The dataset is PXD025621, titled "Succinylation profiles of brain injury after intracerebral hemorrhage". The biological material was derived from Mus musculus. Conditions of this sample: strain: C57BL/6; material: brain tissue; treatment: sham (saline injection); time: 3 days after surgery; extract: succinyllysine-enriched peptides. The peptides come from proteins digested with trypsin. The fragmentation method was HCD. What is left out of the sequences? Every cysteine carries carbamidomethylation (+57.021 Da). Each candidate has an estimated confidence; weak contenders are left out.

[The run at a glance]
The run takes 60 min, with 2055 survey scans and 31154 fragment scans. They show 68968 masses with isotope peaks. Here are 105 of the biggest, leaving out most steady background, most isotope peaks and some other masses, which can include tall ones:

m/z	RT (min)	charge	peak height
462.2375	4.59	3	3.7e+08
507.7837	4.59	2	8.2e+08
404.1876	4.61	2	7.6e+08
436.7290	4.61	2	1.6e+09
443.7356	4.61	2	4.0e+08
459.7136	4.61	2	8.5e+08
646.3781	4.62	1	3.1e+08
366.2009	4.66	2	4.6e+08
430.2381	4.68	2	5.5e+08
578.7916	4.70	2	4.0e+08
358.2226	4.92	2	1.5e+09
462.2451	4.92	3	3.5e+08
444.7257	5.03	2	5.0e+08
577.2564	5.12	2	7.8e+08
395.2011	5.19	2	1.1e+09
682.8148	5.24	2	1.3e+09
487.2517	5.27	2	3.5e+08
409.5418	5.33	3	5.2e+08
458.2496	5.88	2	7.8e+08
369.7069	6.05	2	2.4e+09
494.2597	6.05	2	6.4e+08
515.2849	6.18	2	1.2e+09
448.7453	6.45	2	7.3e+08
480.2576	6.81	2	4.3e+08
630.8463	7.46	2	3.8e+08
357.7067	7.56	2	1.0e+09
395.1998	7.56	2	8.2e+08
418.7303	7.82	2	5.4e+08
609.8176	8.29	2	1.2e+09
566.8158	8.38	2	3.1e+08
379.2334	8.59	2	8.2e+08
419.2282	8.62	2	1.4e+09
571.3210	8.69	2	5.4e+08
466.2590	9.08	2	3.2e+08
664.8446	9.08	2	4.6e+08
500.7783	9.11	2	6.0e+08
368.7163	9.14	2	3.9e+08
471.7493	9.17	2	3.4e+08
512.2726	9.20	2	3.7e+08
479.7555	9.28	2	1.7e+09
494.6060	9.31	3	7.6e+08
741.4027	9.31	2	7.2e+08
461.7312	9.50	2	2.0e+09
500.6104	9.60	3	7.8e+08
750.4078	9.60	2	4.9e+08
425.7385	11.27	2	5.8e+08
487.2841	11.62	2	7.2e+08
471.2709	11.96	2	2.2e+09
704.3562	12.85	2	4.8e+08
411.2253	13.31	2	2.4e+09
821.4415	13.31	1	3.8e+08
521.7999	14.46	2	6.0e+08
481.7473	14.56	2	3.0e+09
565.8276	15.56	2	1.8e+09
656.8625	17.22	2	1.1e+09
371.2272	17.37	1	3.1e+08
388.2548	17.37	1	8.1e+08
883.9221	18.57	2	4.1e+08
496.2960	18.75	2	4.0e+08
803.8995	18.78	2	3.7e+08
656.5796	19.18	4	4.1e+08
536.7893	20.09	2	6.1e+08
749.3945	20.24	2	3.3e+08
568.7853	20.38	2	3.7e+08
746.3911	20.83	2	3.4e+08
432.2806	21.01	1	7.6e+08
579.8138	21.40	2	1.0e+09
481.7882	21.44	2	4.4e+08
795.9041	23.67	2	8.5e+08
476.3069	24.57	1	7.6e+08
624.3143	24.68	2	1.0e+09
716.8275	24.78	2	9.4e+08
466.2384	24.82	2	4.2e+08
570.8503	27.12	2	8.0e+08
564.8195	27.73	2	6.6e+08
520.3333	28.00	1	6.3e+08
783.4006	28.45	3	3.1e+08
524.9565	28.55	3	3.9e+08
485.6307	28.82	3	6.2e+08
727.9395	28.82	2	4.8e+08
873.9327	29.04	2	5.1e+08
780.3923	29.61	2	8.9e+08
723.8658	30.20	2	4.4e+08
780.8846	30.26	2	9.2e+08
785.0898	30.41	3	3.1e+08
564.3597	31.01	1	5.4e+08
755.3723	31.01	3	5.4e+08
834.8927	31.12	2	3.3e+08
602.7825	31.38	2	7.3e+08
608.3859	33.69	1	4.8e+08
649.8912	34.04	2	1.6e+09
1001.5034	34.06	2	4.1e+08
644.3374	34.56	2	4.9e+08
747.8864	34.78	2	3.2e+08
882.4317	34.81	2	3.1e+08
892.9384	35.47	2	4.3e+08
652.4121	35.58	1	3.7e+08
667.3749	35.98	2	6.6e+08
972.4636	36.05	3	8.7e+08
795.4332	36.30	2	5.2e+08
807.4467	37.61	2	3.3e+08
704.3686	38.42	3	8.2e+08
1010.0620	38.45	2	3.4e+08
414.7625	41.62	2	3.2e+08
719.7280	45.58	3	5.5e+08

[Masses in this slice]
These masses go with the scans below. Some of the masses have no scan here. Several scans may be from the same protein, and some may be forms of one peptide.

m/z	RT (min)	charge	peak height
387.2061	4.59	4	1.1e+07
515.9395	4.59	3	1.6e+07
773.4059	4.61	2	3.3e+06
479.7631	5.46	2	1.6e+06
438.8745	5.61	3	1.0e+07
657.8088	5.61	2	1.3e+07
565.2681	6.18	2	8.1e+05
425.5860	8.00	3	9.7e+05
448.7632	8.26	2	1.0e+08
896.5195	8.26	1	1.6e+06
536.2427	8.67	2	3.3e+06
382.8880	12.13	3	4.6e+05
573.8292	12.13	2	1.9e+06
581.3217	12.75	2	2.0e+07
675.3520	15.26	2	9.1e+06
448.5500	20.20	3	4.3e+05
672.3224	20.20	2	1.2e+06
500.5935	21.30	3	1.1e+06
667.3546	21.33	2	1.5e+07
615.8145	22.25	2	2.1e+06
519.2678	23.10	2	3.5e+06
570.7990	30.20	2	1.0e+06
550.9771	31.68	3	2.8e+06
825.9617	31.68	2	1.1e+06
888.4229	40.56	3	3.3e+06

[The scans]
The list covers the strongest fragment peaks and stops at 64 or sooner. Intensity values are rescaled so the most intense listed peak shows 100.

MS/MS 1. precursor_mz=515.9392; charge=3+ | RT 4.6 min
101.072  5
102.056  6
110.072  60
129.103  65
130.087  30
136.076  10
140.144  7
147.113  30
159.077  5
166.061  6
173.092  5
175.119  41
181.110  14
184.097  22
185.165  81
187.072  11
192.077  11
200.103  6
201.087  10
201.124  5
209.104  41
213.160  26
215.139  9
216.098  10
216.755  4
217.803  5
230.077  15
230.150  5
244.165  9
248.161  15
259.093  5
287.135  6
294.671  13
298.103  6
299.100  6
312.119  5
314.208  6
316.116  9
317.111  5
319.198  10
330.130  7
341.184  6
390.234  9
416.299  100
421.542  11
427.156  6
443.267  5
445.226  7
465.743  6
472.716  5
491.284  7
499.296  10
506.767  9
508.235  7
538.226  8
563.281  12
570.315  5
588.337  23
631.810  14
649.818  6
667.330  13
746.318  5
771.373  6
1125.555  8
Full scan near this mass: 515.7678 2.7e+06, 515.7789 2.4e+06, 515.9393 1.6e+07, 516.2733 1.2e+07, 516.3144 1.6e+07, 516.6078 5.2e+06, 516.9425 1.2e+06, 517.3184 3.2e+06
Top hit: VIAHGK(succ)DHPTAATK
Assignment confidence: 0.99
Source protein: Pyruvate carboxylase, mitochondrial (Pc, Q05920)
Ion assignments: 185.165 is a2, 129.103 is y1-H2O, 110.072 is imm H, 147.113 is y1, 130.087 is y1-NH3, 213.160 is b2, 588.337 is y6, 248.161 is y2, 631.810 is y11(2+), 294.671 is y6(2+), 667.330 is y12(2+), 563.281 is y10(2+), 421.542 is y11(3+), 319.198 is y3, 390.234 is y4, 538.226 is int. HGK(succ)D, 1125.555 is y10, 491.284 is y5, 341.184 is int. PTAA, 230.150 is y2-H2O

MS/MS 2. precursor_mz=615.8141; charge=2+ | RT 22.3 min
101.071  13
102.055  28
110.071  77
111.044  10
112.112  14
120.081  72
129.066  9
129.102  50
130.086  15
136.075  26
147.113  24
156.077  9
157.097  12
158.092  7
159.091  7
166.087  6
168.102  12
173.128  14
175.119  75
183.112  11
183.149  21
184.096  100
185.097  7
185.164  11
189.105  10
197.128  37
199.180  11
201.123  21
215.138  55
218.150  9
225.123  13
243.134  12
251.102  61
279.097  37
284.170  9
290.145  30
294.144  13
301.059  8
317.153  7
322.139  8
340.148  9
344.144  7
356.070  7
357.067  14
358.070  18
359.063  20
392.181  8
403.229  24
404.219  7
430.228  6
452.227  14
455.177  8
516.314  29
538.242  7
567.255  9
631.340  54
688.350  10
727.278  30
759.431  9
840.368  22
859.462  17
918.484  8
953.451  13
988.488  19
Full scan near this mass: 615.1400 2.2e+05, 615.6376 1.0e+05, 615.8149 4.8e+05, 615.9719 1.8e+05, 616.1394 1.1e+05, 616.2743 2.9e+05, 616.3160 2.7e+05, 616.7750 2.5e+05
Top hit: ELEK(succ)DLIDR
Assignment confidence: 0.99
Source protein: Pyruvate carboxylase, mitochondrial (Pc, Q05920)
Ion assignments: 175.119 is y1, 215.138 is a2, 631.340 is y5, 290.145 is y2, 516.314 is y4, 102.055 is a1, 403.229 is y3, 988.488 is y7, 225.123 is b2-H2O, 243.134 is b2, 158.092 is y1-NH3, 430.228 is y6(2+)

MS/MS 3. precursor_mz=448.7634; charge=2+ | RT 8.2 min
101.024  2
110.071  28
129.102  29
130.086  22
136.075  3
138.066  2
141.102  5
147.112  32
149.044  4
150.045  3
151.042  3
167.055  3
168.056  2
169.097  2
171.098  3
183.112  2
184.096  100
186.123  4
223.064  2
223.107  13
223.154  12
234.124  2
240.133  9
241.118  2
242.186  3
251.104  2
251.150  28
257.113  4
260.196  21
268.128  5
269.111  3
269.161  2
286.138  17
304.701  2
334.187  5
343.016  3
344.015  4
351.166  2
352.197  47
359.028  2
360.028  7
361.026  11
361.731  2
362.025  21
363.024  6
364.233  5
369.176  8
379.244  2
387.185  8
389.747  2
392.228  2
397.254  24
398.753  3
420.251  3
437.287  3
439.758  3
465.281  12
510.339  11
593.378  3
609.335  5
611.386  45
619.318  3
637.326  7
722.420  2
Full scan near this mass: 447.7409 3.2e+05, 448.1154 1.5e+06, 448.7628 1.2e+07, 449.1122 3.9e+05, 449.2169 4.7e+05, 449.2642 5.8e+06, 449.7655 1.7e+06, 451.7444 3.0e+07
Top hit: GK(succ)TLHIK
Assignment confidence: 0.99
Source protein: Pyruvate carboxylase, mitochondrial (Pc, Q05920)
Ion assignments: 352.197 is int. TLH, 611.386 is y5, 147.112 is y1, 129.102 is y1-H2O, 110.071 is imm H, 397.254 is y3, 130.086 is y1-NH3, 260.196 is y2, 286.138 is b2, 465.281 is int. TLHI, 510.339 is y4, 369.176 is b3-H2O, 387.185 is b3, 637.326 is b5, 268.128 is b2-H2O, 609.335 is a5, 334.187 is int. TLH-H2O, 364.233 is int. LHI, 269.111 is b2-NH3, 420.251 is y6(2+), 593.378 is y5-H2O, 439.758 is precursor-H2O(2+), 619.318 is b5-H2O, 242.186 is y2-H2O, 379.244 is y3-H2O

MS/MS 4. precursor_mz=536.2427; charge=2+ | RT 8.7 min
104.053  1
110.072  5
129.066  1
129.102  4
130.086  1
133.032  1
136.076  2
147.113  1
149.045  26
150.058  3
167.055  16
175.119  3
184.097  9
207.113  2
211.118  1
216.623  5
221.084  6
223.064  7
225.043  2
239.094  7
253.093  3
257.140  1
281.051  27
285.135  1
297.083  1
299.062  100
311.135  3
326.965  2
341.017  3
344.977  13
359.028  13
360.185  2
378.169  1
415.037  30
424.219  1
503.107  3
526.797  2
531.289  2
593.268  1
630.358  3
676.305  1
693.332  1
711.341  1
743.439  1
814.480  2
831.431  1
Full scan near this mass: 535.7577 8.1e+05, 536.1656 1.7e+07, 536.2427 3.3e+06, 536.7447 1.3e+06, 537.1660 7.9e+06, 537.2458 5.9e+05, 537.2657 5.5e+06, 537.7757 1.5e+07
Top hit: DHPTAATK(succ)M
Assignment confidence: 0.40
Not ruled out: something unlisted 0.60
Source protein: Pyruvate carboxylase, mitochondrial (Pc, Q05920), if the peptide is right
Ion assignments: 110.072 is imm H, 150.058 is y1, 253.093 is b2, 676.305 is b7-H2O, 593.268 is b6, 104.053 is imm M, 378.169 is y2

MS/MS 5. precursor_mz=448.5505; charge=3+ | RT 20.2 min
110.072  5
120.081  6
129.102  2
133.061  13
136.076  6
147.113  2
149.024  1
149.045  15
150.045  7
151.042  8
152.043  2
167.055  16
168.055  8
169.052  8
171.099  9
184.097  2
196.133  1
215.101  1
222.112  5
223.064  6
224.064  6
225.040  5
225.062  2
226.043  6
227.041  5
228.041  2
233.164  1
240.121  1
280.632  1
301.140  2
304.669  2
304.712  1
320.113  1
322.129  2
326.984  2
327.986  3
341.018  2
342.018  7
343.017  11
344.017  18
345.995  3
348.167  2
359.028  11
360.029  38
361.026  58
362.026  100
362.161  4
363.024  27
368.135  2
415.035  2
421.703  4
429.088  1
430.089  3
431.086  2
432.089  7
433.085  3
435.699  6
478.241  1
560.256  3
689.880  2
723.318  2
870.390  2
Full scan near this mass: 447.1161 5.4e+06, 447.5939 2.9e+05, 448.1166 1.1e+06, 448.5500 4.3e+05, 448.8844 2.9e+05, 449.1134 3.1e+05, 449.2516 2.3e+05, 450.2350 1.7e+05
Top hit: HGK(succ)HYFIEVN
Assignment confidence: 0.35
Not ruled out: something unlisted 0.65
Source protein: Pyruvate carboxylase, mitochondrial (Pc, Q05920), if the peptide is right
Ion assignments: 133.061 is y1, 120.081 is imm F, 435.699 is b6(2+), 136.076 is imm Y, 110.072 is imm H, 362.161 is b5(2+), 560.256 is b4, 870.390 is b6, 723.318 is b5, 215.101 is y2-NH3, 280.632 is b4(2+)

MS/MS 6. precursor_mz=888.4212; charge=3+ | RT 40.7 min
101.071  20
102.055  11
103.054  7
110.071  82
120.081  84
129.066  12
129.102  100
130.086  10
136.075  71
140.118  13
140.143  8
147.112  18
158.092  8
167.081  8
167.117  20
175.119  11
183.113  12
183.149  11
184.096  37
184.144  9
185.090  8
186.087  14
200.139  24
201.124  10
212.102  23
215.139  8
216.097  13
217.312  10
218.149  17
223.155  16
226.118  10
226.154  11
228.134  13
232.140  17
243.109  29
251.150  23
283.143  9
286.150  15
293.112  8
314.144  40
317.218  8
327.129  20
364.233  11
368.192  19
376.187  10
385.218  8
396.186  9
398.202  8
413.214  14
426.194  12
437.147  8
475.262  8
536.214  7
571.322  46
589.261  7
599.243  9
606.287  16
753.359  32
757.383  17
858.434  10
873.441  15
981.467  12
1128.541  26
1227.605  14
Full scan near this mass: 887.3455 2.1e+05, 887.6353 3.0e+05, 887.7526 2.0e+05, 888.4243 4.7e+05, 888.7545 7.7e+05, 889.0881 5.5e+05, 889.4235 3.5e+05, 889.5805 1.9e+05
Top hit: GANAVGYTNYPDNVVFK(succ)FCEVAK
Assignment confidence: 0.99
Source protein: Pyruvate carboxylase, mitochondrial (Pc, Q05920)
Ion assignments: 129.102 is y1-H2O, 120.081 is imm F, 136.075 is imm Y, 314.144 is b4, 753.359 is y6, 243.109 is b3, 1128.541 is y8, 200.139 is y2-H2O, 101.071 is a2, 327.129 is int. PDN, 147.112 is y1, 218.149 is y2, 606.287 is y5, 286.150 is a4, 413.214 is b5, 1227.605 is y9, 228.134 is int. AVG, 426.194 is int. PDNV, 981.467 is y7, 129.066 is b2, 102.055 is imm E, 201.124 is y2-NH3, 130.086 is y1-NH3, 396.186 is b5-NH3, 317.218 is y3, 385.218 is a5, 437.147 is int. FCE, 536.214 is int. K(succ)FC, 589.261 is y5-NH3

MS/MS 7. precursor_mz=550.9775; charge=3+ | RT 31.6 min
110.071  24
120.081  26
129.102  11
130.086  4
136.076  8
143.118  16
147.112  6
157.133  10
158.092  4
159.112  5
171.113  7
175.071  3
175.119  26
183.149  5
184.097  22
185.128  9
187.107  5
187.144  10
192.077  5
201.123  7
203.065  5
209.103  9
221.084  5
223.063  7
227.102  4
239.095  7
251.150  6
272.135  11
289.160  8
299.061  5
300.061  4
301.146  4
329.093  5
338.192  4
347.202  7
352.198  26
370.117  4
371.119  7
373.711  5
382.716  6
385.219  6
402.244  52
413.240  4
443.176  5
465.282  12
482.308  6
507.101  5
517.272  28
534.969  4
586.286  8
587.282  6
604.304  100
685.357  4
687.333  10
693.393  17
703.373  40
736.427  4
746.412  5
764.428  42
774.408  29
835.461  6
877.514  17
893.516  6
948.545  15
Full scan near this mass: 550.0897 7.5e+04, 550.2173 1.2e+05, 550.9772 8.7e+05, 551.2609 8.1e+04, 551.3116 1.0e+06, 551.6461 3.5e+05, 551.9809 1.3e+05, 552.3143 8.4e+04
Top hit: TLHIK(succ)ALAVSDLNR
Assignment confidence: 0.99
Source protein: Pyruvate carboxylase, mitochondrial (Pc, Q05920)
Ion assignments: 604.304 is y5, 402.244 is y3, 764.428 is b6, 703.373 is y6, 774.408 is y7, 517.272 is y4, 175.119 is y1, 352.198 is b3, 110.071 is imm H, 877.514 is b7, 693.393 is b5, 143.118 is int. AV-CO, 948.545 is b8, 465.282 is b4, 272.135 is y2-NH3, 187.144 is a2, 157.133 is int. AL-CO, 185.128 is int. AL, 289.160 is y2, 347.202 is b5(2+), 171.113 is int. AV, 382.716 is b6(2+), 251.150 is int. LH, 385.219 is y3-NH3, 587.282 is y5-NH3, 746.412 is b6-H2O, 373.711 is b6-H2O(2+), 203.065 is int. SD, 159.112 is int. VS-CO, 187.107 is int. VS, 158.092 is y1-NH3, 338.192 is b5-H2O(2+), 413.240 is int. IK(succ)A, 685.357 is y6-H2O, 175.071 is int. SD-CO

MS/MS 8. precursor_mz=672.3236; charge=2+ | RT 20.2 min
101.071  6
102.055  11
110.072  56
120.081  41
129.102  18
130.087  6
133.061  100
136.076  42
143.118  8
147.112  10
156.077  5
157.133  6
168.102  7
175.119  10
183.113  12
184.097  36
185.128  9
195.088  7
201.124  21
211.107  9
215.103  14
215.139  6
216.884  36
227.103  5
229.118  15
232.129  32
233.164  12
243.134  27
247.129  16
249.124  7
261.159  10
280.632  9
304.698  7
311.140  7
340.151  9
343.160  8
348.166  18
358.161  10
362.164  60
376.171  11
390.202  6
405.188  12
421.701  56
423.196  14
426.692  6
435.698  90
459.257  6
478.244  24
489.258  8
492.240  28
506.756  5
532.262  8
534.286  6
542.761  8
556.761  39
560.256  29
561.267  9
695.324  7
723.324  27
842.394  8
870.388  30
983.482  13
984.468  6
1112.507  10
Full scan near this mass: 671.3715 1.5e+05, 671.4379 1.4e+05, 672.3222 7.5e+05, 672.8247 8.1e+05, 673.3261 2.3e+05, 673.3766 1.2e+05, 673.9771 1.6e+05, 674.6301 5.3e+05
Top hit: HGK(succ)HYFIEVN
Assignment confidence: 0.90
Source protein: Pyruvate carboxylase, mitochondrial (Pc, Q05920)
Ion assignments: 133.061 is y1, 435.698 is b6(2+), 362.164 is b5(2+), 110.072 is imm H, 136.076 is imm Y, 120.081 is imm F, 556.761 is b8(2+), 232.129 is y2, 870.388 is b6, 560.256 is b4, 492.240 is b7(2+), 243.134 is int. IE, 723.324 is b5, 201.124 is int. EV-CO, 229.118 is int. EV, 215.103 is y2-NH3, 423.196 is b3, 233.164 is int. FI-CO, 405.188 is b3-H2O, 102.055 is imm E, 261.159 is int. FI, 1112.507 is b8, 211.107 is int. EV-H2O, 842.394 is a6, 532.262 is a4, 343.160 is y3-H2O, 195.088 is b2, 311.140 is int. YF, 695.324 is a5, 426.692 is b6-H2O(2+), 215.139 is int. IE-CO, 390.202 is int. FIE

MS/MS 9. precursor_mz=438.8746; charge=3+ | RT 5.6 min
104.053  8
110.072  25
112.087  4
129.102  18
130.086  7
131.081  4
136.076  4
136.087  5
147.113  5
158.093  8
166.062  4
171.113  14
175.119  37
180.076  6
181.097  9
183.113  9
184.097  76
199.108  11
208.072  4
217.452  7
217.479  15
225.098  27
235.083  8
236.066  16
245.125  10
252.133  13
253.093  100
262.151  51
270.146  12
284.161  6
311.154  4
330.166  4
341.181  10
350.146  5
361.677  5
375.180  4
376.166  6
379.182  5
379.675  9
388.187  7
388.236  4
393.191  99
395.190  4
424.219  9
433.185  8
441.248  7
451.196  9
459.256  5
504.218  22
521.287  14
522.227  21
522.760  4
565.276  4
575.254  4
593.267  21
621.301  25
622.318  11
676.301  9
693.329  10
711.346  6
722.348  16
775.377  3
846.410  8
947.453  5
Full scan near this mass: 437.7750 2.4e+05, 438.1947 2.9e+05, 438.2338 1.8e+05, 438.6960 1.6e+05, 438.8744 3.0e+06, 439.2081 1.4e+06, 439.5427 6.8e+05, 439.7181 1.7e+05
Top hit: DHPTAATK(succ)MSR
Assignment confidence: 0.99
Source protein: Pyruvate carboxylase, mitochondrial (Pc, Q05920)
Ion assignments: 253.093 is b2, 393.191 is y3, 262.151 is y2, 175.119 is y1, 225.098 is a2, 110.072 is imm H, 621.301 is y4, 504.218 is b5-H2O, 522.227 is b5, 593.267 is b6, 722.348 is y5, 171.113 is int. PT-CO, 252.133 is int. PTA-H2O, 270.146 is int. PTA, 199.108 is int. PT, 245.125 is y2-NH3, 341.181 is int. PTAA, 451.196 is b4, 676.301 is b7-H2O, 181.097 is int. PT-H2O, 235.083 is b2-H2O, 433.185 is b4-H2O, 104.053 is imm M, 846.410 is y7-H2O, 158.093 is y1-NH3, 376.166 is y3-NH3, 947.453 is y8-H2O, 350.146 is b3, 361.677 is y5(2+), 565.276 is a6, 330.166 is int. TK(succ), 522.760 is y9-H2O(2+), 112.087 is imm R-NH3, 375.180 is y3-H2O, 311.154 is y4(2+), 575.254 is b6-H2O, 775.377 is y6-H2O

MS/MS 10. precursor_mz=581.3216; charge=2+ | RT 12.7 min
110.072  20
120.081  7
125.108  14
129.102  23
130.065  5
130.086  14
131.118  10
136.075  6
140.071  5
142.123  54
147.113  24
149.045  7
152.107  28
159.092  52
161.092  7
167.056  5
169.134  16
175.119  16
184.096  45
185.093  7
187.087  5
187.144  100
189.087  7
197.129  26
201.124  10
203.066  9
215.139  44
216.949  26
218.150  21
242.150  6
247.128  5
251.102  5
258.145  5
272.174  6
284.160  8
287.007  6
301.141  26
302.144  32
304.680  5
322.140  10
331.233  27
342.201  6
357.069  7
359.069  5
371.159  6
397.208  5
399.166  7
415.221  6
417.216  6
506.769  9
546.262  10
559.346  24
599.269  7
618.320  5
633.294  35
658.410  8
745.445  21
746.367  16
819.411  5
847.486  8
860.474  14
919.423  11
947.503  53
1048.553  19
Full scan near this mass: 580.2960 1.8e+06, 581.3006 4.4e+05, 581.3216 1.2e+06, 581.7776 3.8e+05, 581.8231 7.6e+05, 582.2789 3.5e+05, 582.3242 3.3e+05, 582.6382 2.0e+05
Top hit: LTSDSVK(succ)LAK
Assignment confidence: 0.99
Source protein: Pyruvate carboxylase, mitochondrial (Pc, Q05920)
Ion assignments: 187.144 is a2, 947.503 is y8, 215.139 is b2, 331.233 is y3, 197.129 is b2-H2O, 559.346 is y4, 147.113 is y1, 129.102 is y1-H2O, 218.150 is y2, 745.445 is y6, 1048.553 is y9, 860.474 is y7, 130.086 is y1-NH3, 201.124 is y2-NH3, 284.160 is b3-H2O, 658.410 is y5, 415.221 is int. SVK(succ), 397.208 is int. SVK(succ)-H2O

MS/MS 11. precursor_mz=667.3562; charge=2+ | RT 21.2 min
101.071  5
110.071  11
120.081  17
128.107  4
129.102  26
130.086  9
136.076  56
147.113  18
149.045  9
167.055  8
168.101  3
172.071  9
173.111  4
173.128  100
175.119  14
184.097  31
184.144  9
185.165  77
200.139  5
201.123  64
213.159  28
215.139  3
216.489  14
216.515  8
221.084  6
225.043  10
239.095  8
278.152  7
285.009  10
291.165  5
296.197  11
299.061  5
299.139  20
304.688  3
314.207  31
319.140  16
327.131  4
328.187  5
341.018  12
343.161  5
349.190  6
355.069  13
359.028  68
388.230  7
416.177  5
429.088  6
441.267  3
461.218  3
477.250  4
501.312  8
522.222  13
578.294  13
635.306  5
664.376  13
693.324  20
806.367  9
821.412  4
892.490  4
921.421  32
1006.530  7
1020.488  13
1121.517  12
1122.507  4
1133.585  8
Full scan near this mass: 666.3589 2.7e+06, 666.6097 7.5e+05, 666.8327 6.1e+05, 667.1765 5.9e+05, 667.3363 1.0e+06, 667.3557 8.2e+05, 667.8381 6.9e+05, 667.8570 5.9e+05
Top hit: SILVK(succ)DTQAMK
Assignment confidence: 0.99
Source protein: Pyruvate carboxylase, mitochondrial (Pc, Q05920)
Ion assignments: 173.128 is a2, 201.123 is b2, 921.421 is y7, 314.207 is b3, 129.102 is y1-H2O, 693.324 is y6, 147.113 is y1, 578.294 is y5, 1020.488 is y8, 296.197 is b3-H2O, 130.086 is y1-NH3, 1133.585 is y9, 278.152 is y2, 349.190 is y3, 416.177 is int. DTQA, 101.071 is imm Q, 477.250 is y4, 441.267 is int. LVK(succ), 461.218 is y7(2+)

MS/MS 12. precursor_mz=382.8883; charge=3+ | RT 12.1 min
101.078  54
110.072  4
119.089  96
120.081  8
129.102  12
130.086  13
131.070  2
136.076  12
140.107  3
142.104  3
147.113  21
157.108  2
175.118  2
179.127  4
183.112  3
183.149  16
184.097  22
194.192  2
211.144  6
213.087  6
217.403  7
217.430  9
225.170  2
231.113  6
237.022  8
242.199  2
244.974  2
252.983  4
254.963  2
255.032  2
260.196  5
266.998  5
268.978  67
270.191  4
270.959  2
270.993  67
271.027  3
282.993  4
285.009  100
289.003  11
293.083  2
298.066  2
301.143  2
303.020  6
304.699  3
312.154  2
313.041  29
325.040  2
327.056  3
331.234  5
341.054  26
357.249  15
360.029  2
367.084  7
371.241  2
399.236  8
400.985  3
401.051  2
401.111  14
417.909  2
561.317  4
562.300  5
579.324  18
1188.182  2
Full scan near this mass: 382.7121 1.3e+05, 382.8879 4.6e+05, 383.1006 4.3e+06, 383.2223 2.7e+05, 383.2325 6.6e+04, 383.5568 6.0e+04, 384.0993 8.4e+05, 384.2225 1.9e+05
Top hit: RLEYK(succ)PIK
Assignment confidence: 0.90
Source protein: Pyruvate carboxylase, mitochondrial (Pc, Q05920)
Ion assignments: 147.113 is y1, 357.249 is y3, 130.086 is y1-NH3, 129.102 is y1-H2O, 136.076 is imm Y, 399.236 is b3, 562.300 is b4, 260.196 is y2, 270.191 is b2, 179.127 is y3(2+), 371.241 is a3, 242.199 is a2

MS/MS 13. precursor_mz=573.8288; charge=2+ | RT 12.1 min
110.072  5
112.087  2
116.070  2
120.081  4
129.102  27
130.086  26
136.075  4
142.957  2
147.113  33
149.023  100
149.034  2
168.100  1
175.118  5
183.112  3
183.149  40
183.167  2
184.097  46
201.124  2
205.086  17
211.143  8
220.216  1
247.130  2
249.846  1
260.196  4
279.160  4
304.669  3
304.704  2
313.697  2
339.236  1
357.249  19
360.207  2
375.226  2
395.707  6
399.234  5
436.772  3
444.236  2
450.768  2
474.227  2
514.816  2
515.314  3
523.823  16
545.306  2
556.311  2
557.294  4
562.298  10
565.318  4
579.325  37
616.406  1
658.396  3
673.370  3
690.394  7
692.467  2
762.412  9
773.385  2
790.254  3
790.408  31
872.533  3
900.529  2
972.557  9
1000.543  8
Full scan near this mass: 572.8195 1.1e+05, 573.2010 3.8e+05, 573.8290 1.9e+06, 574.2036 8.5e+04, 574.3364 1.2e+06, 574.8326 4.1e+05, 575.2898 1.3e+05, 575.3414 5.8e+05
Same neutral mass as scan 12, in a different charge state and at about the same time. Shared peaks include that scan's b3, b4, y1, y2 and y3.
Top hit: RLEYK(succ)PIK
Assignment confidence: 0.98
Source protein: Pyruvate carboxylase, mitochondrial (Pc, Q05920)
Ion assignments: 147.113 is y1, 790.408 is b5, 129.102 is y1-H2O, 130.086 is y1-NH3, 357.249 is y3, 562.298 is b4, 762.412 is a5, 1000.543 is b7, 395.707 is b5(2+), 399.234 is b3, 565.318 is precursor-NH3(2+), 260.196 is y2, 136.075 is imm Y, 444.236 is b6(2+), 773.385 is b5-NH3, 112.087 is imm R-NH3, 339.236 is y3-H2O

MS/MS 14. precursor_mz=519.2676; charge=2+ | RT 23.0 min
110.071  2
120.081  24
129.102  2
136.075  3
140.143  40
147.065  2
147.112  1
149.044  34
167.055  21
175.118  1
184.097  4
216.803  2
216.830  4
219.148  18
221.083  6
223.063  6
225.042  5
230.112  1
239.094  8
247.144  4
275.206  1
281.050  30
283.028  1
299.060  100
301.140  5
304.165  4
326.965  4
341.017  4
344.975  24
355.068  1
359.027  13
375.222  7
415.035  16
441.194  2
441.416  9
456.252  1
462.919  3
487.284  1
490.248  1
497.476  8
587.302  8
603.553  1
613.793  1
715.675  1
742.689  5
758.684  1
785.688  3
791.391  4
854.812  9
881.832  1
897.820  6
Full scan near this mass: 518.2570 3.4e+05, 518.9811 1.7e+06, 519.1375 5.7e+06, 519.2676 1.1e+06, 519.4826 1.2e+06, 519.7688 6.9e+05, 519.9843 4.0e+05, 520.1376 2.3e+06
Top hit: FVGFPDK(succ)K
Assignment confidence: 0.99
Source protein: Hyaluronan and proteoglycan link protein 1 (Hapln1, Q9QUP5)
Ion assignments: 120.081 is imm F, 219.148 is a2, 587.302 is y4, 375.222 is y2, 791.391 is y6, 247.144 is b2, 304.165 is b3, 129.102 is y1-H2O, 490.248 is y3, 147.112 is y1

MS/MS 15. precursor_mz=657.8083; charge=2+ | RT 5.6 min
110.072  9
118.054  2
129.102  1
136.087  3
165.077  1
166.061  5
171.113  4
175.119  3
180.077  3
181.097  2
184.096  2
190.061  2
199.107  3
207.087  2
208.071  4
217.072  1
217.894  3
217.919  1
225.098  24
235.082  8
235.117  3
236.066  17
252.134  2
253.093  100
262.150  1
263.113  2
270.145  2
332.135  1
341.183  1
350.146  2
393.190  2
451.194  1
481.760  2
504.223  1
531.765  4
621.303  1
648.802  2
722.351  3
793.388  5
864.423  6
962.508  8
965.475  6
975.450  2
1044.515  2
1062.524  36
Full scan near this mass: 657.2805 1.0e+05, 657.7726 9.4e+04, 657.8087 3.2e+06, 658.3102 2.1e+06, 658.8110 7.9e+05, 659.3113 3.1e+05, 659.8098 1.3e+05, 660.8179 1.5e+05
Same neutral mass as scan 9, in a different charge state and at about the same time. Shared peaks include that scan's b2, b3, b4, y1, y2, y3, y4 and y5.
Top hit: DHPTAATK(succ)MSR
Assignment confidence: 0.99
Source protein: Pyruvate carboxylase, mitochondrial (Pc, Q05920)
Ion assignments: 253.093 is b2, 1062.524 is y9, 225.098 is a2, 110.072 is imm H, 235.082 is b2-H2O, 864.423 is y7, 965.475 is y8, 793.388 is y6, 171.113 is int. PT-CO, 531.765 is y9(2+), 199.107 is int. PT, 235.117 is int. HP, 175.119 is y1, 722.351 is y5, 648.802 is precursor-H2O(2+), 1044.515 is y9-H2O, 350.146 is b3, 252.134 is int. PTA-H2O, 270.145 is int. PTA, 181.097 is int. PT-H2O, 393.190 is y3, 621.303 is y4, 341.183 is int. PTAA, 504.223 is b5-H2O, 451.194 is b4, 262.150 is y2, 332.135 is b3-H2O

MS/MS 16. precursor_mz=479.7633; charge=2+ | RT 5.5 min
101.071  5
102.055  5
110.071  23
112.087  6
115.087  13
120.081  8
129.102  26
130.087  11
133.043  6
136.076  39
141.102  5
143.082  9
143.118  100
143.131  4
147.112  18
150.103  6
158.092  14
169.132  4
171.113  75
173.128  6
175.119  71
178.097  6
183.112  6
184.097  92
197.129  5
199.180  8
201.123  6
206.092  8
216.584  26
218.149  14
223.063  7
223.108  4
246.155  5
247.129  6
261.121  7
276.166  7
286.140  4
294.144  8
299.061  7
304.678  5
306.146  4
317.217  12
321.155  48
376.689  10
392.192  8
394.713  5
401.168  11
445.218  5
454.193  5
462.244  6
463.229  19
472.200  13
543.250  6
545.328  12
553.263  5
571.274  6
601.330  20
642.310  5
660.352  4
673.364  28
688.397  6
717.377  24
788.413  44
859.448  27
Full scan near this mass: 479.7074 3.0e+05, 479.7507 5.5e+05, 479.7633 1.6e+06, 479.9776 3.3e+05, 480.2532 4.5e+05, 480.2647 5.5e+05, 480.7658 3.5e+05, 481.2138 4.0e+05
Top hit: VAAGDK(succ)VAK
Assignment confidence: 0.99
Source protein: Pyruvate carboxylase, mitochondrial (Pc, Q05920)
Ion assignments: 143.118 is a2, 171.113 is b2, 788.413 is y7, 859.448 is y8, 129.102 is y1-H2O, 717.377 is y6, 147.112 is y1, 218.149 is y2, 472.200 is int. AGDK(succ), 317.217 is y3, 545.328 is y4, 401.168 is int. GDK(succ), 130.087 is y1-NH3, 201.123 is y2-NH3, 642.310 is b6, 394.713 is y7(2+), 660.352 is y5

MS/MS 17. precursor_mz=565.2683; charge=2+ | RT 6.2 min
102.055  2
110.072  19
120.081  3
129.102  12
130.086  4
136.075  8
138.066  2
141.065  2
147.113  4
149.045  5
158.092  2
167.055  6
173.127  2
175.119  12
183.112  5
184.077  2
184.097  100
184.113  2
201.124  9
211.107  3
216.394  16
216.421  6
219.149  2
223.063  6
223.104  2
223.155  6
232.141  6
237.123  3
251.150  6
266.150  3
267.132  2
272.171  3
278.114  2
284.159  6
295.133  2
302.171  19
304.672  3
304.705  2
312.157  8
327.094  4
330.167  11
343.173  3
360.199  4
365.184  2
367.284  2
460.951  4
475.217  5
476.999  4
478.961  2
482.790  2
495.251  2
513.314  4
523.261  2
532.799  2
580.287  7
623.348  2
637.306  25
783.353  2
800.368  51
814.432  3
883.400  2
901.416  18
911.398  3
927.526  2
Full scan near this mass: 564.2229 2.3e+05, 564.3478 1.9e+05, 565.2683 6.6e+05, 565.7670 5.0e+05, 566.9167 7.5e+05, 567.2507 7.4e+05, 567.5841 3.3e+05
Top hit: K(succ)TYGGYQGR
Assignment confidence: 0.99
Source protein: Hyaluronan and proteoglycan link protein 1 (Hapln1, Q9QUP5)
Ion assignments: 800.368 is y7, 637.306 is y6, 302.171 is a2, 901.416 is y8, 175.119 is y1, 330.167 is b2, 201.124 is a1, 136.075 is imm Y, 312.157 is b2-H2O, 580.287 is y5, 232.141 is y2, 475.217 is b3-H2O, 360.199 is y3, 343.173 is y3-NH3, 158.092 is y1-NH3, 523.261 is y4, 278.114 is int. YGG, 883.400 is y8-H2O, 295.133 is b5-H2O(2+)

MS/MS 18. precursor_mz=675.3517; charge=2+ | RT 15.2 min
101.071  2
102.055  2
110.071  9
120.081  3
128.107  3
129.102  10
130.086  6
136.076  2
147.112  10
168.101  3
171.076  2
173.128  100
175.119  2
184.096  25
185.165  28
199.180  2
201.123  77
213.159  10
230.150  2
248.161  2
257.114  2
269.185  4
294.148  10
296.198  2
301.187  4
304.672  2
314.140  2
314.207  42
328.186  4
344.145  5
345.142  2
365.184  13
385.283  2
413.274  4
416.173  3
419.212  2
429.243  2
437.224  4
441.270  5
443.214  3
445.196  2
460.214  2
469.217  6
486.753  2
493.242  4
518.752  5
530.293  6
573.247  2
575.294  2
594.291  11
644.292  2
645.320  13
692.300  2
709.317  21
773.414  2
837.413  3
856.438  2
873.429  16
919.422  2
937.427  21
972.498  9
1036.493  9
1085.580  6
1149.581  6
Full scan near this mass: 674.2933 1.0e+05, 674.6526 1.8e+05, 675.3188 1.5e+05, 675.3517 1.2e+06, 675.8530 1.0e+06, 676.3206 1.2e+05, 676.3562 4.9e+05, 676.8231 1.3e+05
Compared with scan 11, this peptide measures about 15.99 Da heavier. Shared peaks include scan 11's b2, b3 and y1. Moved by the same mass: scan 11's y2 to 294.148, y3 to 365.184, y4 to 493.242, y5 to 594.291, y6 to 709.317.
Top hit: SILVK(succ)DTQAM(ox)K
Assignment confidence: 0.99
Source protein: Pyruvate carboxylase, mitochondrial (Pc, Q05920)
Ion assignments: 173.128 is a2, 201.123 is b2, 314.207 is b3, 185.165 is int. LV-CO, 709.317 is y6, 937.427 is y7, 873.429 is y7-CH4SO, 365.184 is y3, 645.320 is y6-CH4SO, 594.291 is y5, 147.112 is y1, 294.148 is y2, 129.102 is y1-H2O, 213.159 is int. LV, 972.498 is y8-CH4SO, 1036.493 is y8, 1085.580 is y9-CH4SO, 1149.581 is y9, 530.293 is y5-CH4SO, 469.217 is y7(2+), 130.086 is y1-NH3, 344.145 is int. K(succ)D, 441.270 is int. LVK(succ), 518.752 is y8(2+), 328.186 is int. VK(succ), 413.274 is b4, 301.187 is y3-CH4SO, 493.242 is y4, 443.214 is int. VK(succ)D, 230.150 is y2-CH4SO, 429.243 is y4-CH4SO, 486.753 is y8-CH4SO(2+), 573.247 is int. K(succ)DTQ, 919.422 is y7-H2O, 345.142 is int. DTQ, 460.214 is y7-H2O(2+), 575.294 is y9(2+), 385.283 is a4, 101.071 is imm Q, 296.198 is b3-H2O

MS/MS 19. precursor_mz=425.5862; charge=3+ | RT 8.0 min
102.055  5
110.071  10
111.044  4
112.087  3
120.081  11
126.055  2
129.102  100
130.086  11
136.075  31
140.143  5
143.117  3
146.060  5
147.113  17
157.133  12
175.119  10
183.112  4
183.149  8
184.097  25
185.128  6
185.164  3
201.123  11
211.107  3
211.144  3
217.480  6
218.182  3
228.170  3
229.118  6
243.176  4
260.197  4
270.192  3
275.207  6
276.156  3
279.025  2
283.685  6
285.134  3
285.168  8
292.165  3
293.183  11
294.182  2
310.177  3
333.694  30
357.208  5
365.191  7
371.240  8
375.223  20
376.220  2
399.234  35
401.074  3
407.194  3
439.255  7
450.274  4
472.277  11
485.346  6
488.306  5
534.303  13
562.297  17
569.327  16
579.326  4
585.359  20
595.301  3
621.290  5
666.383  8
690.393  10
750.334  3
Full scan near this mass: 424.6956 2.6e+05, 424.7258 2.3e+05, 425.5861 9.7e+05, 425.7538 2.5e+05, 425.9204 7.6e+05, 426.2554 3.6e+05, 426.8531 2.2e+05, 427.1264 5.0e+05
Relative to scan 12, this peptide measures about 128.09 Da heavier. Shared peaks include scan 12's b2, b3, b4 and y1.
Top hit: RLEYKPIK(succ)K
Assignment confidence: 0.99
Source protein: Pyruvate carboxylase, mitochondrial (Pc, Q05920)
Ion assignments: 129.102 is y1-H2O, 399.234 is b3, 136.075 is imm Y, 585.359 is y4, 375.223 is y2, 562.297 is b4, 147.113 is y1, 534.303 is a4, 293.183 is y4(2+), 130.086 is y1-NH3, 690.393 is b5, 371.240 is a3, 439.255 is int. PIK(succ), 102.055 is imm E, 488.306 is y3, 270.192 is b2, 112.087 is imm R-NH3

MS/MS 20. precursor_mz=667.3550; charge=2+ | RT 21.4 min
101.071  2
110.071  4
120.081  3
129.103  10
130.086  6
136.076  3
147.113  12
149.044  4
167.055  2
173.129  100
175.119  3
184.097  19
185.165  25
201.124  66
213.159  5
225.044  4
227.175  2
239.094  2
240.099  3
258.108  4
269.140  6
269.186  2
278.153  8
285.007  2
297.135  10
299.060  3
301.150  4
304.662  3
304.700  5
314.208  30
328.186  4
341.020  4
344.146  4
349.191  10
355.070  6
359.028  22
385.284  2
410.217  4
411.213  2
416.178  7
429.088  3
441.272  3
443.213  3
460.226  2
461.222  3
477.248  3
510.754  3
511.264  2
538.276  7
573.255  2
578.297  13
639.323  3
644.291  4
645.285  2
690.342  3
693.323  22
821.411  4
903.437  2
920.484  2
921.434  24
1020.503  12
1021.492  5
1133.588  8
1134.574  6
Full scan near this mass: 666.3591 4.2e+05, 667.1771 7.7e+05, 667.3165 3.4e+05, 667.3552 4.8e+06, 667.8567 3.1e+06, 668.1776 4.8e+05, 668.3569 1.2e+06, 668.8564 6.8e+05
Same precursor as scan 11 and at about the same time. The peaks in common include that scan's y3, y4, y5, y6, y7, y7(2+), y8 and y9.
Top hit: SILVK(succ)DTQAMK
Assignment confidence: 0.99
Source protein: Pyruvate carboxylase, mitochondrial (Pc, Q05920)
Ion assignments: 173.129 is a2, 201.124 is b2, 314.208 is b3, 185.165 is int. LV-CO, 921.434 is y7, 693.323 is y6, 578.297 is y5, 1020.503 is y8, 147.113 is y1, 129.103 is y1-H2O, 349.191 is y3, 1133.588 is y9, 278.153 is y2, 416.178 is int. DTQA, 130.086 is y1-NH3, 213.159 is int. LV, 328.186 is int. VK(succ), 344.146 is int. K(succ)D, 301.150 is int. TQA, 510.754 is y8(2+), 477.248 is y4, 461.222 is y7(2+), 441.272 is int. LVK(succ), 443.213 is int. VK(succ)D, 573.255 is int. K(succ)DTQ, 227.175 is int. IL, 460.226 is y4-NH3, 101.071 is imm Q

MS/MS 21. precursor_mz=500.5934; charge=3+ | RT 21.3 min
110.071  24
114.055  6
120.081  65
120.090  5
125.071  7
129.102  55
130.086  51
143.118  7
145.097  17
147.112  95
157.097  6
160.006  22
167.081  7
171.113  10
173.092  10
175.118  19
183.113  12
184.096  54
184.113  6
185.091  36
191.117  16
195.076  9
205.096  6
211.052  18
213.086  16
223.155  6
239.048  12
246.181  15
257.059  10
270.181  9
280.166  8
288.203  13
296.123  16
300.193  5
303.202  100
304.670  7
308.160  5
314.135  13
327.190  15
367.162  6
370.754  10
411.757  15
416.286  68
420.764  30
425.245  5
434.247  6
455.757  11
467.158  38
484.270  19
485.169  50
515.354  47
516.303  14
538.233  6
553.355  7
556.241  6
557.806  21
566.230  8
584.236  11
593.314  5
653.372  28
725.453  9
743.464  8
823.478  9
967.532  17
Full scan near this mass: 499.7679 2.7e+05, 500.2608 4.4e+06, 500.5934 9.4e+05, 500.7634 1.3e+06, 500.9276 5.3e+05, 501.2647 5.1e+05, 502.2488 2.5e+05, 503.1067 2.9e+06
Top hit: DPTAFGSGIHK(succ)IR selected as M+1
Assignment confidence: 0.90
Source protein: Hyaluronan and proteoglycan link protein 1 (Hapln1, Q9QUP5)
Ion assignments: 120.081 is imm F, 185.091 is a2, 653.372 is y4, 110.071 is imm H, 557.806 is y9(2+), 175.118 is y1, 484.270 is y8(2+), 967.532 is y8, 296.123 is b3-H2O, 213.086 is b2, 327.190 is y4(2+), 288.203 is y2, 314.135 is b3, 455.757 is y7(2+), 195.076 is b2-H2O, 823.478 is y6, 367.162 is b4-H2O, 593.314 is y10(2+)

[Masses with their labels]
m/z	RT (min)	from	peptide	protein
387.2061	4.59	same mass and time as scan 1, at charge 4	VIAHGK(succ)DHPTAATK	Pc
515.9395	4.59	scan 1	VIAHGK(succ)DHPTAATK	Pc
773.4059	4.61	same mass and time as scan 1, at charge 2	VIAHGK(succ)DHPTAATK	Pc
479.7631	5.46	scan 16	VAAGDK(succ)VAK	Pc
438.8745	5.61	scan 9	DHPTAATK(succ)MSR	Pc
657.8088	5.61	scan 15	DHPTAATK(succ)MSR	Pc
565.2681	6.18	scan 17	K(succ)TYGGYQGR	Hapln1
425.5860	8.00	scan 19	RLEYKPIK(succ)K	Pc
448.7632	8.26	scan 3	GK(succ)TLHIK	Pc
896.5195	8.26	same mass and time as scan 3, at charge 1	GK(succ)TLHIK	Pc
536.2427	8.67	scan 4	DHPTAATK(succ)M (only a guess)	Pc, if the peptide is right
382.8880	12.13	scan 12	RLEYK(succ)PIK	Pc
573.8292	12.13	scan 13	RLEYK(succ)PIK	Pc
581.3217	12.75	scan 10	LTSDSVK(succ)LAK	Pc
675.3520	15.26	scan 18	SILVK(succ)DTQAM(ox)K	Pc
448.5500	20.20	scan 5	HGK(succ)HYFIEVN (only a guess)	Pc, if the peptide is right
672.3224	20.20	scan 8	HGK(succ)HYFIEVN	Pc
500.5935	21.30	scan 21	DPTAFGSGIHK(succ)IR selected as M+1	Hapln1
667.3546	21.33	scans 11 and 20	SILVK(succ)DTQAMK	Pc
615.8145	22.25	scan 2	ELEK(succ)DLIDR	Pc
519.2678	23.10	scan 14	FVGFPDK(succ)K	Hapln1
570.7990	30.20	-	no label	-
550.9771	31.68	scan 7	TLHIK(succ)ALAVSDLNR	Pc
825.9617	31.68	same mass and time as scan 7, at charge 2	TLHIK(succ)ALAVSDLNR	Pc
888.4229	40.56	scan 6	GANAVGYTNYPDNVVFK(succ)FCEVAK	Pc

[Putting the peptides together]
- Scans 1, 2, 3, 6, 7, 8, 9, 10, 11, 12, 13, 15, 16, 18, 19 and 20: 12 peptides of Pyruvate carboxylase, mitochondrial (Pc, Q05920). These scans cover residues 31-39, 291-300, 317-326, 429-445, 645-667, 989-997, 1055-1070, 1086-1096 and 1125-1133 of its 1178 residues. Scans 4 and 5 may belong here too.
- Scans 14, 17 and 21: 3 peptides of Hyaluronan and proteoglycan link protein 1 (Hapln1, Q9QUP5). These scans cover residues 68-80, 105-113 and 336-343 of its 356 residues.